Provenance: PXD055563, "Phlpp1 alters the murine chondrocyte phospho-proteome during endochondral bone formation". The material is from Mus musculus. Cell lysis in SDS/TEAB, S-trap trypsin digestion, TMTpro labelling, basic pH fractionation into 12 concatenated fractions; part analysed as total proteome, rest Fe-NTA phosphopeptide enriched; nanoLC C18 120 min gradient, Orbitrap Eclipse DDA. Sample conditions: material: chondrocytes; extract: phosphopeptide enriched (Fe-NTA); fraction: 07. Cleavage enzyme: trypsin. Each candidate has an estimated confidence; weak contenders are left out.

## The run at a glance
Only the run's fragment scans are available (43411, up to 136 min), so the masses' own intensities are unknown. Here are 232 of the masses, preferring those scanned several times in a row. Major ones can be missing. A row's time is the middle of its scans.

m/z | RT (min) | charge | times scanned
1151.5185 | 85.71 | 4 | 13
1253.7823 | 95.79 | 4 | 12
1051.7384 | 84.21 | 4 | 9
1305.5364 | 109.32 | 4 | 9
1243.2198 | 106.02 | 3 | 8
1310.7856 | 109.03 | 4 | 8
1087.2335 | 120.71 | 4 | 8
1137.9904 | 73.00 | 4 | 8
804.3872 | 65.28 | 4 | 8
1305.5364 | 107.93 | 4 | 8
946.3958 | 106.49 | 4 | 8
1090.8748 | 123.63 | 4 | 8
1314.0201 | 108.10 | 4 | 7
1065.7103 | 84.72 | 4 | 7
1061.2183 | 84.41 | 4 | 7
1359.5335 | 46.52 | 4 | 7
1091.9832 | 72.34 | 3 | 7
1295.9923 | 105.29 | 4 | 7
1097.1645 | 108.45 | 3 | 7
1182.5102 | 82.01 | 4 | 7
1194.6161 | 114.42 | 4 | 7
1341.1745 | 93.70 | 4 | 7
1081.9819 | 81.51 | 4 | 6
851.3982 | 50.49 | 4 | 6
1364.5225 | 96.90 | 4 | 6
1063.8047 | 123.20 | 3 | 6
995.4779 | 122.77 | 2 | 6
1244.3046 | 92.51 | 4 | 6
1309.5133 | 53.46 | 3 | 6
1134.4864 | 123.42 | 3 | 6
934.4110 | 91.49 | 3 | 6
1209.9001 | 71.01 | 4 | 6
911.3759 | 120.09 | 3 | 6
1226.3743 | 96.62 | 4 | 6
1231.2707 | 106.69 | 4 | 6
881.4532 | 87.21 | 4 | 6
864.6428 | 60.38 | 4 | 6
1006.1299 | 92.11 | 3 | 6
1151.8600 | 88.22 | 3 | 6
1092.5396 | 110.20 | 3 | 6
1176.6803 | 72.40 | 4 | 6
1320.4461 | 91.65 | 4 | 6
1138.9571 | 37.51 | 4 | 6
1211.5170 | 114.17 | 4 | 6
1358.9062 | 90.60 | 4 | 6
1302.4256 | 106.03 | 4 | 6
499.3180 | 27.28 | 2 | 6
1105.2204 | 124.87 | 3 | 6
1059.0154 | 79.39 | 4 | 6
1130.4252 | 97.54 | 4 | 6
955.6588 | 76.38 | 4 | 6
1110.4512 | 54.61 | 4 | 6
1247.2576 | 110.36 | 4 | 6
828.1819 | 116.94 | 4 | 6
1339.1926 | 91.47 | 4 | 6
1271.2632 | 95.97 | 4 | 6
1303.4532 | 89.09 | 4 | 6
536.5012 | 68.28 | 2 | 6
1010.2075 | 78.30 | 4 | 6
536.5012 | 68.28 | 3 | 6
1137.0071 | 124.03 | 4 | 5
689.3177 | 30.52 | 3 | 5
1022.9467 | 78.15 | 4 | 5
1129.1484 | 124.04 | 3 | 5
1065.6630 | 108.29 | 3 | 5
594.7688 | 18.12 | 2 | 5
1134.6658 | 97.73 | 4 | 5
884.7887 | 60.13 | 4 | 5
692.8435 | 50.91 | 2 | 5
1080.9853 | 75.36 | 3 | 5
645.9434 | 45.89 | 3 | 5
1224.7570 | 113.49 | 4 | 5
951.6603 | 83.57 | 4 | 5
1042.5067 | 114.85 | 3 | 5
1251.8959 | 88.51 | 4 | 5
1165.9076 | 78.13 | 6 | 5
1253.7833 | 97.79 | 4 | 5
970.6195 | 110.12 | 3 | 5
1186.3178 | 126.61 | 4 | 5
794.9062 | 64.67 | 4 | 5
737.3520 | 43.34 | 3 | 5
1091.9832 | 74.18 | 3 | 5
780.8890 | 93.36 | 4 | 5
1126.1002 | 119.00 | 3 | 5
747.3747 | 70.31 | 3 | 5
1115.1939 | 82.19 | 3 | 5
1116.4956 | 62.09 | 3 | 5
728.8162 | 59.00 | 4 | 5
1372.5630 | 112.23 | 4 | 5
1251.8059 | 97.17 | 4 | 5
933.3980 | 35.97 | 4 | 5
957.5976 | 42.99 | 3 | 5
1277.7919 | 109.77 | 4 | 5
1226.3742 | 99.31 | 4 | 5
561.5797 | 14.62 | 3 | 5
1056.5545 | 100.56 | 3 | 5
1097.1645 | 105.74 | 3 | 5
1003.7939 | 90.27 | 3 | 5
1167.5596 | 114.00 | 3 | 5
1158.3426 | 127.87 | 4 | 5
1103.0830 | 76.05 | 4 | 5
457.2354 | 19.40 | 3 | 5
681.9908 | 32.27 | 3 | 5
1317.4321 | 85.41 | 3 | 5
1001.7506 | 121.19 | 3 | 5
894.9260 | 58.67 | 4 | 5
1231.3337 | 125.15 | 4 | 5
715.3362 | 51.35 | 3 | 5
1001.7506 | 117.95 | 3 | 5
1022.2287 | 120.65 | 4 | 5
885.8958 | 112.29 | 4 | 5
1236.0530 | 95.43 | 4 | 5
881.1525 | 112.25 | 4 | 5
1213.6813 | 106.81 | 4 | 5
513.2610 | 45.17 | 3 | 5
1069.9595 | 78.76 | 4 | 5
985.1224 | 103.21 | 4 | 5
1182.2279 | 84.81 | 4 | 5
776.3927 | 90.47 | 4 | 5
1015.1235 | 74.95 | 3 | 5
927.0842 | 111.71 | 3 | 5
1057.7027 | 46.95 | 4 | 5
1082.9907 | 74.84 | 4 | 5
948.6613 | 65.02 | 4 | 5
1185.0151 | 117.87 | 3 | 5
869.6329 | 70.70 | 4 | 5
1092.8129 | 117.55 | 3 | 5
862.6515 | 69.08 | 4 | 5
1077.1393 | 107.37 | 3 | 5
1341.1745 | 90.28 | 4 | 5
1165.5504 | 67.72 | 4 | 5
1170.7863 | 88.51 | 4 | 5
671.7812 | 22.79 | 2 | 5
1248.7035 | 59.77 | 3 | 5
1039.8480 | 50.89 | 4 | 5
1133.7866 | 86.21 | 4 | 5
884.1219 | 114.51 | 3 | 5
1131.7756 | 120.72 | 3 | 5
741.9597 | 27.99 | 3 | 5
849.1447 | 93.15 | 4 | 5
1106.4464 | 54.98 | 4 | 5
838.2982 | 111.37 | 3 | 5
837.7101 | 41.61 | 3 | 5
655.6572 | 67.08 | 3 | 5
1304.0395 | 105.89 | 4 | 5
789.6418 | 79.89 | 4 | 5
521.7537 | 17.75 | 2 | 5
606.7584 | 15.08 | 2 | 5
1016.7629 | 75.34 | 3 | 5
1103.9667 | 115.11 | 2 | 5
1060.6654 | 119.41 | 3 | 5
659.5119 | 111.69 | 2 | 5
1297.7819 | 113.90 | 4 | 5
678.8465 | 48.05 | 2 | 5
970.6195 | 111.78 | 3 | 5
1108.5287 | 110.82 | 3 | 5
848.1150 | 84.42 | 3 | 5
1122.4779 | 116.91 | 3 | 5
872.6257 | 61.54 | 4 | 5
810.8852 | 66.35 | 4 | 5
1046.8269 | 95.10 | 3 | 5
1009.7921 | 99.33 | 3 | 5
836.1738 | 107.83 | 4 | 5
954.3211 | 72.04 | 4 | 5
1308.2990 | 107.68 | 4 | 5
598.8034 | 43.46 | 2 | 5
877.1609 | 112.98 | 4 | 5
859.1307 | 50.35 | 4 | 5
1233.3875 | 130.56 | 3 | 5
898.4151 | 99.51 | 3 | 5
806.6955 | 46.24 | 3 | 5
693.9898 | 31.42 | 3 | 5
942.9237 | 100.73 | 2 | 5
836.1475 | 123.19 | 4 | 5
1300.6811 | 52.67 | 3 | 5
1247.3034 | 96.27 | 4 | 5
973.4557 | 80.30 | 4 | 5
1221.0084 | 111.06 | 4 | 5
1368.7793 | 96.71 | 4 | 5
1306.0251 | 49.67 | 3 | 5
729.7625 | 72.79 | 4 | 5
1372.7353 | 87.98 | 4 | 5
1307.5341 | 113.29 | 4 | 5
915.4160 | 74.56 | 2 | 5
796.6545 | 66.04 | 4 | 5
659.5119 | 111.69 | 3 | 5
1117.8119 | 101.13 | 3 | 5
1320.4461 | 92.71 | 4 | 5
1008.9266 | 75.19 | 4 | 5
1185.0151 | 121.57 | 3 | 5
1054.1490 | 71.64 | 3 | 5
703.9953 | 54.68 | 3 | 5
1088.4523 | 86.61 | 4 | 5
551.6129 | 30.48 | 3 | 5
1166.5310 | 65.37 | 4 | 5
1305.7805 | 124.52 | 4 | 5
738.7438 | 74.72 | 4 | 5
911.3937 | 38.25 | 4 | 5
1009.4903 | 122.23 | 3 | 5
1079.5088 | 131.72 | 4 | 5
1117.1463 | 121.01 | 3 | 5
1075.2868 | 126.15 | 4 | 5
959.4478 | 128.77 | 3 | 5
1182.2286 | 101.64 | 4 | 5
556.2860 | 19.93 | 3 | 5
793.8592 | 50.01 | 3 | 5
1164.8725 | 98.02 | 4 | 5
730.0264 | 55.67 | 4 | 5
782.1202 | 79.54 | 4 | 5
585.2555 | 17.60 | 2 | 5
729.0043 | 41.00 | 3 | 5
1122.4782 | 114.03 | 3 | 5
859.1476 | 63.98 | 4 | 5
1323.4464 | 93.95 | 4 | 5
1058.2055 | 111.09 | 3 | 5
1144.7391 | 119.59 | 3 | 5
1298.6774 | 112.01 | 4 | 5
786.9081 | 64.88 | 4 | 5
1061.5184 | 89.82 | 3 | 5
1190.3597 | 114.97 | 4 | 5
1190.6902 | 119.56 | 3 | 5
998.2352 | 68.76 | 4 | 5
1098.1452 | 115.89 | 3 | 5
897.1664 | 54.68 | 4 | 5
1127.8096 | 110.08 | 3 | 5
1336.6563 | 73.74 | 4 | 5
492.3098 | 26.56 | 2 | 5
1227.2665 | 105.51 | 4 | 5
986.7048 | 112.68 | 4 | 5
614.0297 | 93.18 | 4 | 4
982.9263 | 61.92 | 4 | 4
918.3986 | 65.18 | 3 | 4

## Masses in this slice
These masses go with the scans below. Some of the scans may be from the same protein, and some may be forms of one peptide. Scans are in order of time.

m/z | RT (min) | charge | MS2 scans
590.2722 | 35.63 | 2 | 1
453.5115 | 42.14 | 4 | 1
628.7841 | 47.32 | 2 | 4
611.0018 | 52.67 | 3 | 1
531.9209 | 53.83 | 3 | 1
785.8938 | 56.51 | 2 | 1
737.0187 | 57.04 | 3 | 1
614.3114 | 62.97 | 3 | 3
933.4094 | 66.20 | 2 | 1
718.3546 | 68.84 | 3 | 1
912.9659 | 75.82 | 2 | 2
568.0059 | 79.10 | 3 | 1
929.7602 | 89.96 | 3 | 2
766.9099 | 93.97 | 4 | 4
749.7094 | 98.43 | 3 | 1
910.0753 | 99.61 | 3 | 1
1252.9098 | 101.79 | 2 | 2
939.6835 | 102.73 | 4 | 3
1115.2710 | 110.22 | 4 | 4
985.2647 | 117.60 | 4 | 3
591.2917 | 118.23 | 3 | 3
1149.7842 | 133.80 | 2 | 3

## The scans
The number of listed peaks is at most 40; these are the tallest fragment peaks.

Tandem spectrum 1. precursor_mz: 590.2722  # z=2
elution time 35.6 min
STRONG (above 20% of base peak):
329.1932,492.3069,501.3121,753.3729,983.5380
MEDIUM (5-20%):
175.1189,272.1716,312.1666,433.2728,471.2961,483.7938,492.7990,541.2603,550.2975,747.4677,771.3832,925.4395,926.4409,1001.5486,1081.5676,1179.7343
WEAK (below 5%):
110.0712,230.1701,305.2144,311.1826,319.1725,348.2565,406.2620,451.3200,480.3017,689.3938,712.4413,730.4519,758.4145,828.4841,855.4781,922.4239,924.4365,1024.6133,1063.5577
Labelled peaks:
mz,ion
175.1189,y1+
305.2144,tag ion
311.1826,y3-H2O+
312.1666,y3-NH3+
329.1932,y3+
406.2620,b1+
753.3729,b4-H3PO4+
Assignment: [+304.2071]-TYS[+79.9663]DPGR [0.85]
Source protein: Transmembrane and coiled-coil domain protein 3 (Tmcc3, Q8R310)

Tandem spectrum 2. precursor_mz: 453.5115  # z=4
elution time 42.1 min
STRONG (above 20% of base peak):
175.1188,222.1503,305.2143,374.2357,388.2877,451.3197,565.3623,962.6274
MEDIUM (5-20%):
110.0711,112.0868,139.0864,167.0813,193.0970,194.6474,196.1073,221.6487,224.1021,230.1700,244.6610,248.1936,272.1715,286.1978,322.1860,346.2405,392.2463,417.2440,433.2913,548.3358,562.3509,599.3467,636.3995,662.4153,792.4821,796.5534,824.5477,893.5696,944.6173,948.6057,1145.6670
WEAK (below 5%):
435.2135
Labelled peaks:
mz,ion
305.2143,tag ion
392.2463,b1+
451.3197,y1+
562.3509,y2-NH3+
636.3995,y3+
796.5534,a2+
824.5477,b2+
893.5696,b3-H3PO4+
Assignment: [+304.2071]-SK[+304.2071]S[+79.9663]PSGQK[+304.2071] [0.90] or [+304.2071]-SK[+304.2071]SPS[+79.9663]GQK[+304.2071] [0.05]
Source protein: RNA-binding protein 12 (Rbm12, Q8R4X3)

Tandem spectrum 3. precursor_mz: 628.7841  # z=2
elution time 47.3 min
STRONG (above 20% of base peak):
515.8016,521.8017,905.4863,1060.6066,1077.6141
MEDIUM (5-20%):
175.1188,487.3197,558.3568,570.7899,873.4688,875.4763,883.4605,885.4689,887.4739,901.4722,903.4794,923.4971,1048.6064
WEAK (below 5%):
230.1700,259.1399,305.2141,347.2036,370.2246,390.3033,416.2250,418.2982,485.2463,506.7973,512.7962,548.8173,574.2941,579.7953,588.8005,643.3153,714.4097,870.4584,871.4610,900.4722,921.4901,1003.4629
Labelled peaks:
mz,ion
175.1188,y1+
259.1399,y2-NH3+
305.2141,tag ion
347.2036,y3+
390.3033,a1+
416.2250,y4-H3PO4+
418.2982,b1+
487.3197,b2-H3PO4+
558.3568,b3-H3PO4+
574.2941,y6-H3PO4+
579.7953,parent-H3PO4++
Assignment: [+304.2071]-IS[+79.9663]ASS[+79.9663]ATR [0.75] or [+304.2071]-IS[+79.9663]AS[+79.9663]SATR [0.15]
Source protein: Paxillin (Pxn, A0A1D5RMM8)

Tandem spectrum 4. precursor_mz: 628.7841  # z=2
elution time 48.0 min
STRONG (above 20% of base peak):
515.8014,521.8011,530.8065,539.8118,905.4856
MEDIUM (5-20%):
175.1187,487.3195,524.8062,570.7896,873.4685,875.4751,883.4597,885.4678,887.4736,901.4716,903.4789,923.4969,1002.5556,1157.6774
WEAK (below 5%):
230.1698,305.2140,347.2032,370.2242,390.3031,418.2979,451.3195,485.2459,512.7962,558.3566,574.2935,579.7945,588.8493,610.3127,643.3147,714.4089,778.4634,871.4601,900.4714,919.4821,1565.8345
Labelled peaks:
mz,ion
175.1187,y1+
305.2140,tag ion
347.2032,y3+
390.3031,a1+
418.2979,b1+
487.3195,b2-H3PO4+
558.3566,b3-H3PO4+
574.2935,y6-H3PO4+
579.7945,parent-H3PO4++
Assignment: [+304.2071]-IS[+79.9663]ASS[+79.9663]ATR [0.65] or [+304.2071]-IS[+79.9663]AS[+79.9663]SATR [0.20]
Source protein: Paxillin (Pxn, A0A1D5RMM8)

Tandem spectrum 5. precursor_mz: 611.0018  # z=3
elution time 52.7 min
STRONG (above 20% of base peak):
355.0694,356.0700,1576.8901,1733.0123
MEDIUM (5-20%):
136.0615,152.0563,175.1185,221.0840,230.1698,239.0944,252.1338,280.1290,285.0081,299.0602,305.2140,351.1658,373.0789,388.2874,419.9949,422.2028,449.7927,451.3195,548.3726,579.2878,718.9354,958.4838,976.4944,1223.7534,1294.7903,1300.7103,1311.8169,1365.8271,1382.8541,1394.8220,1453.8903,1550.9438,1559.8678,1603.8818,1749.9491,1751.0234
Labelled peaks:
mz,ion
280.1290,b3-H3PO4+
305.2140,tag ion
351.1658,b4-H3PO4+
422.2028,b5-H3PO4+
449.7927,y5++
451.3195,y1+
548.3726,y2+
718.9354,y11-NH3++
1223.7534,y8-NH3+
1294.7903,y9-NH3+
1311.8169,y9+
1365.8271,y10-NH3+
1382.8541,y10+
1453.8903,y11+
1550.9438,y12+
Assignment: [+42.0106]-AS[+79.9663]PAAASVRPPRPK[+304.2071] [0.99]
Source protein: PRKR-interacting protein 1 (Prkrip1, Q9CWV6)

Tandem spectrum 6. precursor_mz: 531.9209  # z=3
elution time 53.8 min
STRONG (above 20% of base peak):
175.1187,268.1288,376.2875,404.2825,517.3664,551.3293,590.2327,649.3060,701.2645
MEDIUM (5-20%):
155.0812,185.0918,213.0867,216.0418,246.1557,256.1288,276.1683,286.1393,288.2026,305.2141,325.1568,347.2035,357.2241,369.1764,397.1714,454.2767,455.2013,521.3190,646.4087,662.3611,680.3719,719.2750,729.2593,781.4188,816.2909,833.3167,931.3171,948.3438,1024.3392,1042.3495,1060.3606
Labelled peaks:
mz,ion
175.1187,y1+
216.0418,imm(Y(ph))
246.1557,y2+
305.2141,tag ion
347.2035,y3+
376.2875,a1+
404.2825,b1+
517.3664,b2+
590.2327,y4+
646.4087,b3+
701.2645,y5-H2O+
719.2750,y5+
816.2909,y6-NH3+
833.3167,y6+
931.3171,y7-NH3+
948.3438,y7+
1060.3606,y8-NH3+
Assignment: [+304.2071]-VIEDNEY[+79.9663]TAR [0.99]
Source protein: Tyrosine-protein kinase Lyn (Lyn, P25911)

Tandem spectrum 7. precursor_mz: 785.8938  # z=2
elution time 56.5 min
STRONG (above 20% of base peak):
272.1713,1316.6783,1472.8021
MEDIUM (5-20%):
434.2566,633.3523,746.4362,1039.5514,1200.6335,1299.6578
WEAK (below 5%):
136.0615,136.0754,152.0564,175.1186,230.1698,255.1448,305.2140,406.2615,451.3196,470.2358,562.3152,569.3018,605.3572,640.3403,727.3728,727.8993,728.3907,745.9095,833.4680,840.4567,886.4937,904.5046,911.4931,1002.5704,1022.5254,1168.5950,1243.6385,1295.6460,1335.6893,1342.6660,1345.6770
Labelled peaks:
mz,ion
175.1186,y1+
255.1448,y2-NH3+
272.1713,y2+
305.2140,tag ion
406.2615,a1+
434.2566,b1+
470.2358,y4-H3PO4+
562.3152,b2+
569.3018,y5-H3PO4+
605.3572,a3+
633.3523,b3+
640.3403,y6-H3PO4+
727.3728,y7-H3PO4+
746.4362,b4+
833.4680,b5+
840.4567,y8-H3PO4+
886.4937,b6-H2O+
904.5046,b6+
911.4931,y9-H3PO4+
1039.5514,y10-H3PO4+
Assignment: [+304.2071]-EQAISAVS[+79.9663]EPR [0.99]
Source protein: Tyrosine-protein phosphatase non-receptor type 21 (Ptpn21, Q62136)

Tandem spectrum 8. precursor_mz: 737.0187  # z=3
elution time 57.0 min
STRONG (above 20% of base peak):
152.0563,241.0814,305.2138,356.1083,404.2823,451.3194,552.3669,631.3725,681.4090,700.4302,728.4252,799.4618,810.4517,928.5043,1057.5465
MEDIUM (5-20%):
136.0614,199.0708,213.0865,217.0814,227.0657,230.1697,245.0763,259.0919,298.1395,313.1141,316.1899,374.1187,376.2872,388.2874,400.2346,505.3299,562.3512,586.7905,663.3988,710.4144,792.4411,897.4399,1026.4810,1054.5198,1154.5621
Labelled peaks:
mz,ion
217.0814,internal ED-CO
227.0657,internal ED-H2O
241.0814,internal EE-H2O
245.0763,internal ED
259.0919,internal EE
298.1395,internal PAE
305.2138,tag ion
356.1083,internal EED-H2O
374.1187,internal EED
376.2872,a1+
404.2823,b1+
451.3194,y1+
505.3299,b2+
552.3669,y2+
562.3512,b3+
631.3725,b4-H3PO4+
663.3988,y3-H2O+
681.4090,y3+
728.4252,b5-H3PO4+
792.4411,y4-H2O+
799.4618,b6-H3PO4+
810.4517,y4+
897.4399,b6+
928.5043,b7-H3PO4+
1026.4810,b7+
1054.5198,y6+
1057.5465,b8-H3PO4+
Assignment: [+304.2071]-VTGS[+79.9663]PAEEDEEETK[+304.2071] [0.99]
Source protein: Coilin (Coil, Q5SU73)

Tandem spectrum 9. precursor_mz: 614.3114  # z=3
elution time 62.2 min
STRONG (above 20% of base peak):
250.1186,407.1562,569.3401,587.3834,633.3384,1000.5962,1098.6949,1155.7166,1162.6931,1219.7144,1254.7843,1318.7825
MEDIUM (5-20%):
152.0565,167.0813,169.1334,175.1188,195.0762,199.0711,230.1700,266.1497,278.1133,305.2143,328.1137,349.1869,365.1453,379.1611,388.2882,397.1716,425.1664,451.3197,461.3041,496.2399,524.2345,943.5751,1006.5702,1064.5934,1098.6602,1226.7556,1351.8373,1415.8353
Labelled peaks:
mz,ion
175.1188,y1+
305.2143,tag ion
328.1137,b3-H3PO4+
425.1664,b4-H3PO4+
524.2345,b5-H3PO4+
569.3401,y5-CH4SO+
587.3834,internal GPK[+304.2071]
633.3384,y5+
1098.6949,y7-CH4SO+
1155.7166,y8-CH4SO+
1162.6931,y7+
1219.7144,y8+
1254.7843,y9-CH4SO+
1318.7825,y9+
1351.8373,y10-CH4SO+
1415.8353,y10+
Assignment: [+42.0106]-SES[+79.9663]PVGPK[+304.2071]PTM[+15.9949]LR [0.80] or [+42.0106]-S[+79.9663]ESPVGPK[+304.2071]PTM[+15.9949]LR [0.15]
Source protein: Tensin-3 (Tns3, Q5SSZ5)

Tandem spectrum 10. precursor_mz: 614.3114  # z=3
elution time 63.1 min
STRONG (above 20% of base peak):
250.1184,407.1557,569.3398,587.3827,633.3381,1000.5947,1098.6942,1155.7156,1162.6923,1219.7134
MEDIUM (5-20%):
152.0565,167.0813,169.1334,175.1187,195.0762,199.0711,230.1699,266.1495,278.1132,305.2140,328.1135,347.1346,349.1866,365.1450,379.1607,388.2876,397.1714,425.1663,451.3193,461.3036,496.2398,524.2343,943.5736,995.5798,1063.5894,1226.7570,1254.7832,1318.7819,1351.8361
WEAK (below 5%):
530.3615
Labelled peaks:
mz,ion
175.1187,y1+
305.2140,tag ion
328.1135,b3-H3PO4+
425.1663,b4-H3PO4+
524.2343,b5-H3PO4+
569.3398,y5-CH4SO+
587.3827,internal GPK[+304.2071]
633.3381,y5+
1098.6942,y7-CH4SO+
1155.7156,y8-CH4SO+
1162.6923,y7+
1219.7134,y8+
1254.7832,y9-CH4SO+
1318.7819,y9+
1351.8361,y10-CH4SO+
Assignment: [+42.0106]-SES[+79.9663]PVGPK[+304.2071]PTM[+15.9949]LR [0.85] or [+42.0106]-S[+79.9663]ESPVGPK[+304.2071]PTM[+15.9949]LR [0.15]
Source protein: Tensin-3 (Tns3, Q5SSZ5)

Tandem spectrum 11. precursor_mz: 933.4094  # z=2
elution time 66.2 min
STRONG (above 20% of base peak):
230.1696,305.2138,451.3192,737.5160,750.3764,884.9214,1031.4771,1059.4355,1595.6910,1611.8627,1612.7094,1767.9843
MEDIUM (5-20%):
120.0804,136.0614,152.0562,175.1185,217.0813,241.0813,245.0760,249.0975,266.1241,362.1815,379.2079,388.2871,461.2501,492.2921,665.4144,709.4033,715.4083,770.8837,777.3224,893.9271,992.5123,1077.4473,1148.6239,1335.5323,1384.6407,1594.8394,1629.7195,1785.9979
Labelled peaks:
mz,ion
120.0804,imm(F)
305.2138,tag ion
451.3192,y1+
709.4033,y3+
992.5123,y6-H3PO4+
1059.4355,b9-H3PO4+
1148.6239,y7-H3PO4+
Assignment: [+42.0106]-ADFEDRVS[+79.9663]DEEK[+304.2071] [0.85]
Source protein: F-actin-capping protein subunit alpha-1 (Capza1, P47753)

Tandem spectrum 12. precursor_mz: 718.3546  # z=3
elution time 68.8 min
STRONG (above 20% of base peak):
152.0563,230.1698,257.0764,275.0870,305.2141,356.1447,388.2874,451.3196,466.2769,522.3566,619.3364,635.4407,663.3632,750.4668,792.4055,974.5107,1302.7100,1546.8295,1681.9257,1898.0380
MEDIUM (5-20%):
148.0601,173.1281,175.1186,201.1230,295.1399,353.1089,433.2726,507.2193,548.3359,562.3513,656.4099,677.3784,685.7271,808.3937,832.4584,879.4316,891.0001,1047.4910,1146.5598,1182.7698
Labelled peaks:
mz,ion
175.1186,y1+
305.2141,tag ion
433.2726,b1+
466.2769,y4+
663.3632,b3+
792.4055,b4+
808.3937,y8-H3PO4+
879.4316,y9-H3PO4+
974.5107,b6-H2O+
Assignment: [+304.2071]-QTEEVTALASEGS[+79.9663]PPPR [0.85] or [+304.2071]-QTEEVTALAS[+79.9663]EGSPPPR [0.05]
Source protein: Nuclear exosome regulator NRDE2 (Nrde2, Q80XC6)

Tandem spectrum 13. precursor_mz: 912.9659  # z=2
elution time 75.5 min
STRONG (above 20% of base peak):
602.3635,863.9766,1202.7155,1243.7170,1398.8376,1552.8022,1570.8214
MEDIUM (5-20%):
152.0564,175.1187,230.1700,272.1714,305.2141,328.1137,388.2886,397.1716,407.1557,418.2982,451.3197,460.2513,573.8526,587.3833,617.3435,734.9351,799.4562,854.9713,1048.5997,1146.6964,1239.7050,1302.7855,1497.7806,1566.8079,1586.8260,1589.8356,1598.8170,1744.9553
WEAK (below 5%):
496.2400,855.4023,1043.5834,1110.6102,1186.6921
Compared with scan 10, the neutral mass is about 16.00 Da lighter. The peaks in common include scan 10's y1+. Moved by the same mass: that scan's y5+ to 617.3435, y7+ to 1146.6964, y9+ to 1302.7855.
Labelled peaks:
mz,ion
175.1187,y1+
305.2141,tag ion
328.1137,b3-H3PO4+
573.8526,y7++
587.3833,internal GPK[+304.2071]
602.3635,y8++
617.3435,y5+
734.9351,y11-H3PO4++
799.4562,y12-H3PO4++
863.9766,parent-H3PO4++
1110.6102,b8-H3PO4+
1146.6964,y7+
1186.6921,y8-NH3+
1302.7855,y9+
Assignment: [+42.0106]-SES[+79.9663]PVGPK[+304.2071]PTMLR [0.98]
Source protein: Tensin-3 (Tns3, Q5SSZ5)

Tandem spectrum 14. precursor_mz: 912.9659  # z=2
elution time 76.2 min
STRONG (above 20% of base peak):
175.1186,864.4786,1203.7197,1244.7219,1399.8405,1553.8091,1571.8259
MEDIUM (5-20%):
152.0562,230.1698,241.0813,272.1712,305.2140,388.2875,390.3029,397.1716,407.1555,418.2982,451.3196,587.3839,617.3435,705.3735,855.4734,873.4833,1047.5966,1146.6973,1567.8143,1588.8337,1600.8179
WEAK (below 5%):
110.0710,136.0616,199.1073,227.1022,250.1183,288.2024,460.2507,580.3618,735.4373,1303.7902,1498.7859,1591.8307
The same precursor as scan 13. A modification may sit on another residue here, which would move the fragments between the two sites. Shared peaks include that scan's y1+, y5+ and y7+.
Labelled peaks:
mz,ion
175.1186,y1+
241.0813,b2-H3PO4+
288.2024,y2+
305.2140,tag ion
587.3839,internal GPK[+304.2071]
617.3435,y5+
1146.6973,y7+
1203.7197,y8+
1399.8405,y10+
Assignment: [+42.0106]-S[+79.9663]ESPVGPK[+304.2071]PTMLR [0.65] or [+42.0106]-SES[+79.9663]PVGPK[+304.2071]PTMLR [0.35]
Source protein: Tensin-3 (Tns3, Q5SSZ5)

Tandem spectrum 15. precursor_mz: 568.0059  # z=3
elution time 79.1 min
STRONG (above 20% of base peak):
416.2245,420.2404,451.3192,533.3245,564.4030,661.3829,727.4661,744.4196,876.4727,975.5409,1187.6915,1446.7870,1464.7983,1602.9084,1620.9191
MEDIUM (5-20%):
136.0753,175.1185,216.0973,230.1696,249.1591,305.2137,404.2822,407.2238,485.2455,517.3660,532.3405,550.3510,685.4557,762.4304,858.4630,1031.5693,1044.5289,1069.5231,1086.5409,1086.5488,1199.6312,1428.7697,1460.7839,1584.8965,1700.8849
Labelled peaks:
mz,ion
136.0753,imm(Y)
216.0973,internal TN
305.2137,tag ion
420.2404,b1+
451.3192,y1+
533.3245,b2+
564.4030,y2+
661.3829,b3+
727.4661,y3+
744.4196,b4-H2O+
762.4304,b4+
858.4630,b5-H2O+
876.4727,b5+
975.5409,b6+
Assignment: [+304.2071]-DIQTNVYIK[+304.2071] [0.99]
Source protein: 26S proteasome non-ATPase regulatory subunit 8 (Psmd8, Q9CX56)

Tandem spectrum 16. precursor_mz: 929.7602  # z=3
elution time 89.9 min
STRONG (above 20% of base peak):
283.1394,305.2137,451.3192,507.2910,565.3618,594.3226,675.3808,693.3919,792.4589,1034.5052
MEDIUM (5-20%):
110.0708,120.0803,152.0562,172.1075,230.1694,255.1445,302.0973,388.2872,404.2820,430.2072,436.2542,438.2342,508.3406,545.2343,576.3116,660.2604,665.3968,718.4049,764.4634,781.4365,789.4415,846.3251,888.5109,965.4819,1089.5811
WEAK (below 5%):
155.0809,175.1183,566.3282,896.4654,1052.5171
Labelled peaks:
mz,ion
120.0803,imm(F)
155.0809,internal PG
283.1394,internal PGQ
302.0973,internal DDA
305.2137,tag ion
430.2072,internal PGQF
436.2542,b1+
451.3192,y1+
507.2910,b2+
545.2343,internal PGQFD
565.3618,y2+
566.3282,a3+
576.3116,b3-H2O+
594.3226,b3+
660.2604,internal PGQFDD
665.3968,a4+
675.3808,b4-H2O+
693.3919,b4+
764.4634,a5+
781.4365,y4+
792.4589,b5+
896.4654,y5+
965.4819,y6-H3PO4+
1052.5171,y7-H3PO4+
Assignment: [+304.2071]-MASVVPGQFDDADSS[+79.9663]DSENK[+304.2071] [0.80] or [+304.2071]-MASVVPGQFDDADS[+79.9663]SDSENK[+304.2071] [0.15]
Source protein: Serine/threonine-protein kinase RIO1 (Riok1, Q922Q2)

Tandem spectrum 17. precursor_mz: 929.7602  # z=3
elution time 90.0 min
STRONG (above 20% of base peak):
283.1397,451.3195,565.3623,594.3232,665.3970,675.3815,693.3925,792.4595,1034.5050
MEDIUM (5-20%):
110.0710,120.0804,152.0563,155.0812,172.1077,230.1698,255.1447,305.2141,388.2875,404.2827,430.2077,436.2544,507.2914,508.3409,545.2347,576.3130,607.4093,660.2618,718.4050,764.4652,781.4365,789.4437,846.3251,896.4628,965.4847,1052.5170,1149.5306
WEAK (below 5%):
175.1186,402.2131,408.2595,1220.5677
Labelled peaks:
mz,ion
120.0804,imm(F)
155.0812,internal PG
283.1397,internal PGQ
305.2141,tag ion
408.2595,a1+
430.2077,internal PGQF
436.2544,b1+
451.3195,y1+
507.2914,b2+
545.2347,internal PGQFD
565.3623,y2+
576.3130,b3-H2O+
594.3232,b3+
660.2618,internal PGQFDD
665.3970,a4+
675.3815,b4-H2O+
693.3925,b4+
764.4652,a5+
781.4365,y4+
792.4595,b5+
896.4628,y5+
965.4847,y6-H3PO4+
1052.5170,y7-H3PO4+
Assignment: [+304.2071]-MASVVPGQFDDADSS[+79.9663]DSENK[+304.2071] [0.80] or [+304.2071]-MASVVPGQFDDADS[+79.9663]SDSENK[+304.2071] [0.15]
Source protein: Serine/threonine-protein kinase RIO1 (Riok1, Q922Q2)

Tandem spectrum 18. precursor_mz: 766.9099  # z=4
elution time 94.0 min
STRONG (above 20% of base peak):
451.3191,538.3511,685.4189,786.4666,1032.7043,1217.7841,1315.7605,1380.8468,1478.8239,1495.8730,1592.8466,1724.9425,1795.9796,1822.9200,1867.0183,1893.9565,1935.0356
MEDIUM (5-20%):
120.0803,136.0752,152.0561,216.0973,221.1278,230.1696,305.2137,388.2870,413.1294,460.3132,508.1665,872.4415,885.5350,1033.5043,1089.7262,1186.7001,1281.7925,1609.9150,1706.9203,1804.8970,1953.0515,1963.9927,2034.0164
Labelled peaks:
mz,ion
120.0803,imm(F)
136.0752,imm(Y)
216.0973,internal SQ
305.2137,tag ion
451.3191,y1+
460.3132,b3-H3PO4++
508.1665,internal YDND
538.3511,y2+
685.4189,y3+
786.4666,y4+
885.5350,y5+
1032.7043,b4-H3PO4+
1089.7262,b5-H3PO4+
1217.7841,b6-H3PO4+
1315.7605,b6+
1380.8468,b7-H3PO4+
1478.8239,b7+
1495.8730,b8-H3PO4+
1609.9150,b9-H3PO4+
1724.9425,b10-H3PO4+
1795.9796,b11-H3PO4+
1804.8970,b10-H2O+
1822.9200,b10+
1867.0183,b12-H3PO4+
1893.9565,b11+
2034.0164,b13-H2O+
Assignment: [+304.2071]-K[+304.2071]LS[+79.9663]IGQYDNDAASQVTFSK[+304.2071] [0.99]
Source protein: Tensin-3 (Tns3, Q5SSZ5)

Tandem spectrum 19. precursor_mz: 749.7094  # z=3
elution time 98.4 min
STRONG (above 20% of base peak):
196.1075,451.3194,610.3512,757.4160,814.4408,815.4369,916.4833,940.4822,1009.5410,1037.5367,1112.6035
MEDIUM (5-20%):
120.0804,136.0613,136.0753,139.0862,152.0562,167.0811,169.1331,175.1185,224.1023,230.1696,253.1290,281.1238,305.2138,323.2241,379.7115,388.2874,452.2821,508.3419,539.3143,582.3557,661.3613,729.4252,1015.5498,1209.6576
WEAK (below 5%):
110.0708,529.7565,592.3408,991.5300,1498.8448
Labelled peaks:
mz,ion
120.0804,imm(F)
175.1185,y1+
305.2138,tag ion
379.7115,y8++
452.2821,b1+
539.3143,b2+
582.3557,a3+
592.3408,b3-H2O+
610.3512,b3+
661.3613,y7+
729.4252,a4+
757.4160,b4+
814.4408,b5+
815.4369,y9+
916.4833,y10+
940.4822,b7-H3PO4+
1015.5498,y11+
1037.5367,b8-H3PO4+
1112.6035,y12+
1209.6576,y13+
Assignment: [+304.2071]-FSAFGGS[+79.9663]PPVTGPGSASALR [0.99]
Source protein: DNA-directed RNA polymerase I subunit RPA34 (Polr1g, Q76KJ5)

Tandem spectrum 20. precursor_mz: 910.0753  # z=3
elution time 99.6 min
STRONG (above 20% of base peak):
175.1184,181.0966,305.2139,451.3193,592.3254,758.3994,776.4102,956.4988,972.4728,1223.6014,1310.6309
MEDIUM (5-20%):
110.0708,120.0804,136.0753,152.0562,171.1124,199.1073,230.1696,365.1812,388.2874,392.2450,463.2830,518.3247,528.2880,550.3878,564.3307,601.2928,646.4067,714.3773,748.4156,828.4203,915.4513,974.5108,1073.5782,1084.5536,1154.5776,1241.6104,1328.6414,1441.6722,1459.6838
Labelled peaks:
mz,ion
171.1124,internal LG
175.1184,y1+
181.0966,internal PT-H2O
199.1073,internal PT
305.2139,tag ion
392.2450,b1+
463.2830,b2+
564.3307,a3+
592.3254,b3+
601.2928,y5-H3PO4+
714.3773,y6-H3PO4+
748.4156,a5+
758.3994,b5-H2O+
776.4102,b5+
828.4203,y7-H3PO4+
915.4513,y8-H3PO4+
956.4988,b7-H2O+
972.4728,y9-H3PO4+
974.5108,b7+
1073.5782,b8+
Assignment: [+304.2071]-SAEPSPTVMSS[+79.9663]SLGSNLS[+79.9663]ELDR [0.40] or [+304.2071]-SAEPSPTVMS[+79.9663]SSLGSNLS[+79.9663]ELDR [0.35] or [+304.2071]-SAEPSPTVMSSS[+79.9663]LGSNLS[+79.9663]ELDR [0.25]
Source protein: Paxillin (Pxn, A0A1D5RMM8)

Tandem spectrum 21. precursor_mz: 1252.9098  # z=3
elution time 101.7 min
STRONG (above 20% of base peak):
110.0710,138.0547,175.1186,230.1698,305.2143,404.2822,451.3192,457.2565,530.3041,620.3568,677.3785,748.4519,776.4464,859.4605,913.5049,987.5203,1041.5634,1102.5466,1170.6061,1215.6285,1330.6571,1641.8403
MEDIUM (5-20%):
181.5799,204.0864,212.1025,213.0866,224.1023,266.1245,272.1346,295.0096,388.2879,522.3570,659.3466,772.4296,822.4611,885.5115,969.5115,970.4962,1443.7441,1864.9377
Labelled peaks:
mz,ion
110.0710,imm(H)
175.1186,y1+
212.1025,internal PN
266.1245,internal HQ
272.1346,y2-NH3+
305.2143,tag ion
404.2822,b1+
457.2565,b6++
530.3041,y4+
620.3568,b3+
659.3466,y5+
677.3785,b4+
748.4519,a5+
772.4296,y6+
776.4464,b5+
859.4605,y7+
885.5115,a6+
913.5049,b6+
969.5115,y8-H2O+
970.4962,y8-NH3+
987.5203,y8+
1041.5634,b7+
1102.5466,y9+
1170.6061,b8+
1215.6285,y10+
1330.6571,y11+
1443.7441,y12+
1641.8403,y14+
1864.9377,y17-H2O+
Assignment: [+304.2071]-VTN[+0.9840]GVHQEPNT[+79.9663]GS[+79.9663]SPGSPTLDIDQSIEQLNR isolated at M+1 [0.90]
Source protein: Tensin-3 (Tns3, Q5SSZ5)

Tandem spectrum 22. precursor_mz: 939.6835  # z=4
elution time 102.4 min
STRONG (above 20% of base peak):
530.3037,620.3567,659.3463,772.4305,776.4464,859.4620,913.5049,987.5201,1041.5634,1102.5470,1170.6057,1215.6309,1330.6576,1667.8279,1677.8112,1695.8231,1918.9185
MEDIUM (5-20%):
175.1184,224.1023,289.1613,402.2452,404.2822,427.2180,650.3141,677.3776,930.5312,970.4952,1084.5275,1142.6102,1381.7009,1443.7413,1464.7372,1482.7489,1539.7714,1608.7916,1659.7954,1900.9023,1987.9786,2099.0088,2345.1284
Labelled peaks:
mz,ion
175.1184,y1+
289.1613,y2+
402.2452,y3+
404.2822,b1+
427.2180,internal PTLD
530.3037,y4+
620.3567,b3+
659.3463,y5+
677.3776,b4+
772.4305,y6+
776.4464,b5+
859.4620,y7+
913.5049,b6+
970.4952,y8-NH3+
987.5201,y8+
1041.5634,b7+
1084.5275,y9-H2O+
1102.5470,y9+
1142.6102,a8+
1170.6057,b8+
1215.6309,y10+
1330.6576,y11+
1381.7009,b10+
1443.7413,y12+
1464.7372,b11-H3PO4+
Assignment: [+304.2071]-VTN[+0.9840]GVHQEPNT[+79.9663]GS[+79.9663]SPGSPTLDIDQSIEQLNR [0.90]
Source protein: Tensin-3 (Tns3, Q5SSZ5)

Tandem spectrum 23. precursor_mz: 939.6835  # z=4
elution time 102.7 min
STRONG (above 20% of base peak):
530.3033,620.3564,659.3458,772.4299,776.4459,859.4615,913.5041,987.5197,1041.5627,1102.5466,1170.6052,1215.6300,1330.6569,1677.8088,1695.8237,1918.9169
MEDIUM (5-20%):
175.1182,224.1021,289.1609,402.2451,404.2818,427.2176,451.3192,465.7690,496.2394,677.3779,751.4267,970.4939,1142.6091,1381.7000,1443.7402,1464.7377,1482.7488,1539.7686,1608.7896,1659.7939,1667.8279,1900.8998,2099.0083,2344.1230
The same precursor as scan 22 and at about the same time. The peaks in common include scan 22's y5+, y6+, y7+, y8+, y9+, y10+, y11+ and y12+.
Labelled peaks:
mz,ion
175.1182,y1+
289.1609,y2+
402.2451,y3+
404.2818,b1+
427.2176,internal PTLD
530.3033,y4+
620.3564,b3+
659.3458,y5+
677.3779,b4+
772.4299,y6+
776.4459,b5+
859.4615,y7+
913.5041,b6+
970.4939,y8-NH3+
987.5197,y8+
1041.5627,b7+
1102.5466,y9+
1142.6091,a8+
1170.6052,b8+
1215.6300,y10+
1330.6569,y11+
1381.7000,b10+
1443.7402,y12+
1464.7377,b11-H3PO4+
Assignment: [+304.2071]-VTN[+0.9840]GVHQEPNT[+79.9663]GS[+79.9663]SPGSPTLDIDQSIEQLNR [0.90]
Source protein: Tensin-3 (Tns3, Q5SSZ5)

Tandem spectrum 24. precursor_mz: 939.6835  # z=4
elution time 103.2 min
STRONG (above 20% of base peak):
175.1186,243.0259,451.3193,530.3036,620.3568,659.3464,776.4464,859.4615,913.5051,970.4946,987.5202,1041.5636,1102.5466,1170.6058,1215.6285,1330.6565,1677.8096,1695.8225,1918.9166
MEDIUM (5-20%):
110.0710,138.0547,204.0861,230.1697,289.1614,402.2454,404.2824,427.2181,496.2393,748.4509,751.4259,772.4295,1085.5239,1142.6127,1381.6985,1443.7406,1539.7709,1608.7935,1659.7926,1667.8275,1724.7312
The same precursor as scan 22. A modification may sit on another residue here, which would move the fragments between the two sites. The peaks in common include scan 22's y5+, y6+, y7+, y8+, y9+, y10+, y11+ and y12+.
Labelled peaks:
mz,ion
110.0710,imm(H)
175.1186,y1+
289.1614,y2+
402.2454,y3+
404.2824,b1+
530.3036,y4+
620.3568,b3+
659.3464,y5+
748.4509,a5+
772.4295,y6+
776.4464,b5+
859.4615,y7+
913.5051,b6+
970.4946,y8-NH3+
987.5202,y8+
1041.5636,b7+
1085.5239,y9-NH3+
1102.5466,y9+
1142.6127,a8+
1170.6058,b8+
1215.6285,y10+
1330.6565,y11+
1381.6985,b10+
1443.7406,y12+
1539.7709,b12+
1608.7935,b13-H2O+
1695.8225,b14-H2O+
Assignment: [+304.2071]-VTN[+0.9840]GVHQEPNTGSSPGS[+79.9663]PT[+79.9663]LDIDQSIEQLNR [0.90]
Source protein: Tensin-3 (Tns3, Q5SSZ5)

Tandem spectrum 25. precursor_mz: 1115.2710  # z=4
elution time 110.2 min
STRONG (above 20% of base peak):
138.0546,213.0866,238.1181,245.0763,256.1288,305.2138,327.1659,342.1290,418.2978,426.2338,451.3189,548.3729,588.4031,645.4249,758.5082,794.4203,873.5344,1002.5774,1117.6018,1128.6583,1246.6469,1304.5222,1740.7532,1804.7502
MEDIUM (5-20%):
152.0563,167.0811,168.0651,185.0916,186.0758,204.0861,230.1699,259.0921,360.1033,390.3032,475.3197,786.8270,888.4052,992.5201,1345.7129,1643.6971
Labelled peaks: no ion series assigned
Assignment: none found

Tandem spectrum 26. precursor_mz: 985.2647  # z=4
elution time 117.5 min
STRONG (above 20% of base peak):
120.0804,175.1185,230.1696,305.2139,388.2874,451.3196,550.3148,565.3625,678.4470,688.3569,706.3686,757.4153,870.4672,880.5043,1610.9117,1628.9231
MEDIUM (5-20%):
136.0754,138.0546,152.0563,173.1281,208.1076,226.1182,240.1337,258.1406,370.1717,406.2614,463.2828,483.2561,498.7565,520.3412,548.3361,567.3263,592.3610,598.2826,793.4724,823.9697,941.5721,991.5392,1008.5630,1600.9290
Labelled peaks:
mz,ion
305.2139,tag ion
370.1717,internal PGSQ
406.2614,b1+
451.3196,y1+
463.2828,b2+
483.2561,internal PGSQL
520.3412,internal SK[+304.2071]
548.3361,y2-NH3+
550.3148,b3+
565.3625,y2+
598.2826,internal PGSQLD
678.4470,y3+
706.3686,b5-H3PO4+
793.4724,y4+
823.9697,b12-H3PO4++
880.5043,y5+
991.5392,y6-NH3+
1008.5630,y6+
Assignment: [+304.2071]-TGSSS[+79.9663]PPGGLSK[+304.2071]PGSQLDSMLGSLQSDLNK[+304.2071] [0.60] or [+304.2071]-TGSS[+79.9663]SPPGGLSK[+304.2071]PGSQLDSMLGSLQSDLNK[+304.2071] [0.25]
Source protein: Paxillin (Pxn, A0A1D5RMM8)

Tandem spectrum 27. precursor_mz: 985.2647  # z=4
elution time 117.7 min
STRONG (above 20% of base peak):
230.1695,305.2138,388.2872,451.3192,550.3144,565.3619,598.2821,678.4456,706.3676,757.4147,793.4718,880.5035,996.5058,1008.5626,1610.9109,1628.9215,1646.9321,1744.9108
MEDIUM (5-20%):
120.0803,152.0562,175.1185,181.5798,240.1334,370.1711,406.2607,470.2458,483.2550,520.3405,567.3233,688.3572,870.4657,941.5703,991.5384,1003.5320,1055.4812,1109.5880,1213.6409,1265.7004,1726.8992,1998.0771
Labelled peaks:
mz,ion
305.2138,tag ion
370.1711,internal PGSQ
406.2607,b1+
451.3192,y1+
483.2550,internal PGSQL
520.3405,internal SK[+304.2071]
550.3144,b3+
565.3619,y2+
598.2821,internal PGSQLD
678.4456,y3+
706.3676,b5-H3PO4+
793.4718,y4+
880.5035,y5+
991.5384,y6-NH3+
1008.5626,y6+
1265.7004,y9+
1646.9321,b12-H3PO4+
1726.8992,b12-H2O+
1744.9108,b12+
Assignment: [+304.2071]-TGSSS[+79.9663]PPGGLSK[+304.2071]PGSQLDSMLGSLQSDLNK[+304.2071] [0.65] or [+304.2071]-TGSS[+79.9663]SPPGGLSK[+304.2071]PGSQLDSMLGSLQSDLNK[+304.2071] [0.25]
Source protein: Paxillin (Pxn, A0A1D5RMM8)

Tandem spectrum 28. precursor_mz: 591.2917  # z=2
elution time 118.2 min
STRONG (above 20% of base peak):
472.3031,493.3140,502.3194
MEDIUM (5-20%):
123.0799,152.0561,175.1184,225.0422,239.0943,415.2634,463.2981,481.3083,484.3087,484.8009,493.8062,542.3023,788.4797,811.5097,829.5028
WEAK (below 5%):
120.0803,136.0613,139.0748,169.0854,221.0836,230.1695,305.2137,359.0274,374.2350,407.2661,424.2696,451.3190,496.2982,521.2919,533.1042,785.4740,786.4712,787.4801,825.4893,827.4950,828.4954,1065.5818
Labelled peaks: no ion series assigned
Assignment: unknown

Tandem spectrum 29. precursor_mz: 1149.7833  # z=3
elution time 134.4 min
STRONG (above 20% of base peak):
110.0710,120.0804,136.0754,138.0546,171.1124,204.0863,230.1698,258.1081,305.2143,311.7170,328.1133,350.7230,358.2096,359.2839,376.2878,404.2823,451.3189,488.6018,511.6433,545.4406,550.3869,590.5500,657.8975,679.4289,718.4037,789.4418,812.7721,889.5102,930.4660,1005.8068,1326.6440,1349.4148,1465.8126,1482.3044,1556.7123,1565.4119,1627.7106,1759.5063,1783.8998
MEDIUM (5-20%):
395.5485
Labelled peaks: no ion series assigned
Assignment: no reliable match

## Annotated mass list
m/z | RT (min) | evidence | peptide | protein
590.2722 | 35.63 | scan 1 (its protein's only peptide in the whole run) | [+304.2071]-TYS[+79.9663]DPGR | Tmcc3 (rests on one peptide)
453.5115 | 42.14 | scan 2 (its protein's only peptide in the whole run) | [+304.2071]-SK[+304.2071]S[+79.9663]PSGQK[+304.2071] (site uncertain) | Rbm12 (rests on one peptide)
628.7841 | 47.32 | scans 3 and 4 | [+304.2071]-IS[+79.9663]ASS[+79.9663]ATR (site uncertain) | Pxn
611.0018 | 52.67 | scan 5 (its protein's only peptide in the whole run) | [+42.0106]-AS[+79.9663]PAAASVRPPRPK[+304.2071] | Prkrip1 (rests on one peptide)
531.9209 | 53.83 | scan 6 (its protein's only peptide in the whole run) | [+304.2071]-VIEDNEY[+79.9663]TAR | Lyn (rests on one peptide)
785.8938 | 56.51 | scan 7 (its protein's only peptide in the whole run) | [+304.2071]-EQAISAVS[+79.9663]EPR | Ptpn21 (rests on one peptide)
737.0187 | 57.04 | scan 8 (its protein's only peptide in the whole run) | [+304.2071]-VTGS[+79.9663]PAEEDEEETK[+304.2071] | Coil (rests on one peptide)
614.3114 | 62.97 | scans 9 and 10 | [+42.0106]-SES[+79.9663]PVGPK[+304.2071]PTM[+15.9949]LR (site uncertain) | Tns3
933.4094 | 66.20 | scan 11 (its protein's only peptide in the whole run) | [+42.0106]-ADFEDRVS[+79.9663]DEEK[+304.2071] | Capza1 (rests on one peptide)
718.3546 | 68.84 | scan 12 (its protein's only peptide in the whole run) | [+304.2071]-QTEEVTALASEGS[+79.9663]PPPR (site uncertain) | Nrde2 (rests on one peptide)
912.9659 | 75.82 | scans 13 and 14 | [+42.0106]-SES[+79.9663]PVGPK[+304.2071]PTMLR | Tns3
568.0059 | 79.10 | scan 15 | [+304.2071]-DIQTNVYIK[+304.2071] | Psmd8
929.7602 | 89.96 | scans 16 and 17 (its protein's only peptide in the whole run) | [+304.2071]-MASVVPGQFDDADSS[+79.9663]DSENK[+304.2071] (site uncertain) | Riok1 (rests on one peptide)
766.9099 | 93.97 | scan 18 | [+304.2071]-K[+304.2071]LS[+79.9663]IGQYDNDAASQVTFSK[+304.2071] | Tns3
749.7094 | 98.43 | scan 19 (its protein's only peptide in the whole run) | [+304.2071]-FSAFGGS[+79.9663]PPVTGPGSASALR | Polr1g (rests on one peptide)
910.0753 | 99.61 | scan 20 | [+304.2071]-SAEPSPTVMSS[+79.9663]SLGSNLS[+79.9663]ELDR (site uncertain) | Pxn
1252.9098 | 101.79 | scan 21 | [+304.2071]-VTN[+0.9840]GVHQEPNT[+79.9663]GS[+79.9663]SPGSPTLDIDQSIEQLNR isolated at M+1 | Tns3
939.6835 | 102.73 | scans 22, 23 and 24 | [+304.2071]-VTN[+0.9840]GVHQEPNT[+79.9663]GS[+79.9663]SPGSPTLDIDQSIEQLNR | Tns3
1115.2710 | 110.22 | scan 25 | not assigned | -
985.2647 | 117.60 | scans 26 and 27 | [+304.2071]-TGSSS[+79.9663]PPGGLSK[+304.2071]PGSQLDSMLGSLQSDLNK[+304.2071] (site uncertain) | Pxn
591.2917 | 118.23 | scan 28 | not assigned | -
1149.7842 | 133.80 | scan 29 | not assigned | -

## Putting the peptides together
- Scans 3, 4, 20, 26 and 27: 3 peptides of Paxillin (Pxn, A0A1D5RMM8). These scans cover residues 126-147, 257-264 and 789-818 of its 1062 residues.
- Scans 9, 10, 13, 14, 18, 21, 22, 23 and 24: 3 peptides of Tensin-3 (Tns3, Q5SSZ5). These scans cover residues 674-704, 767-785 and 892-904 of its 1440 residues.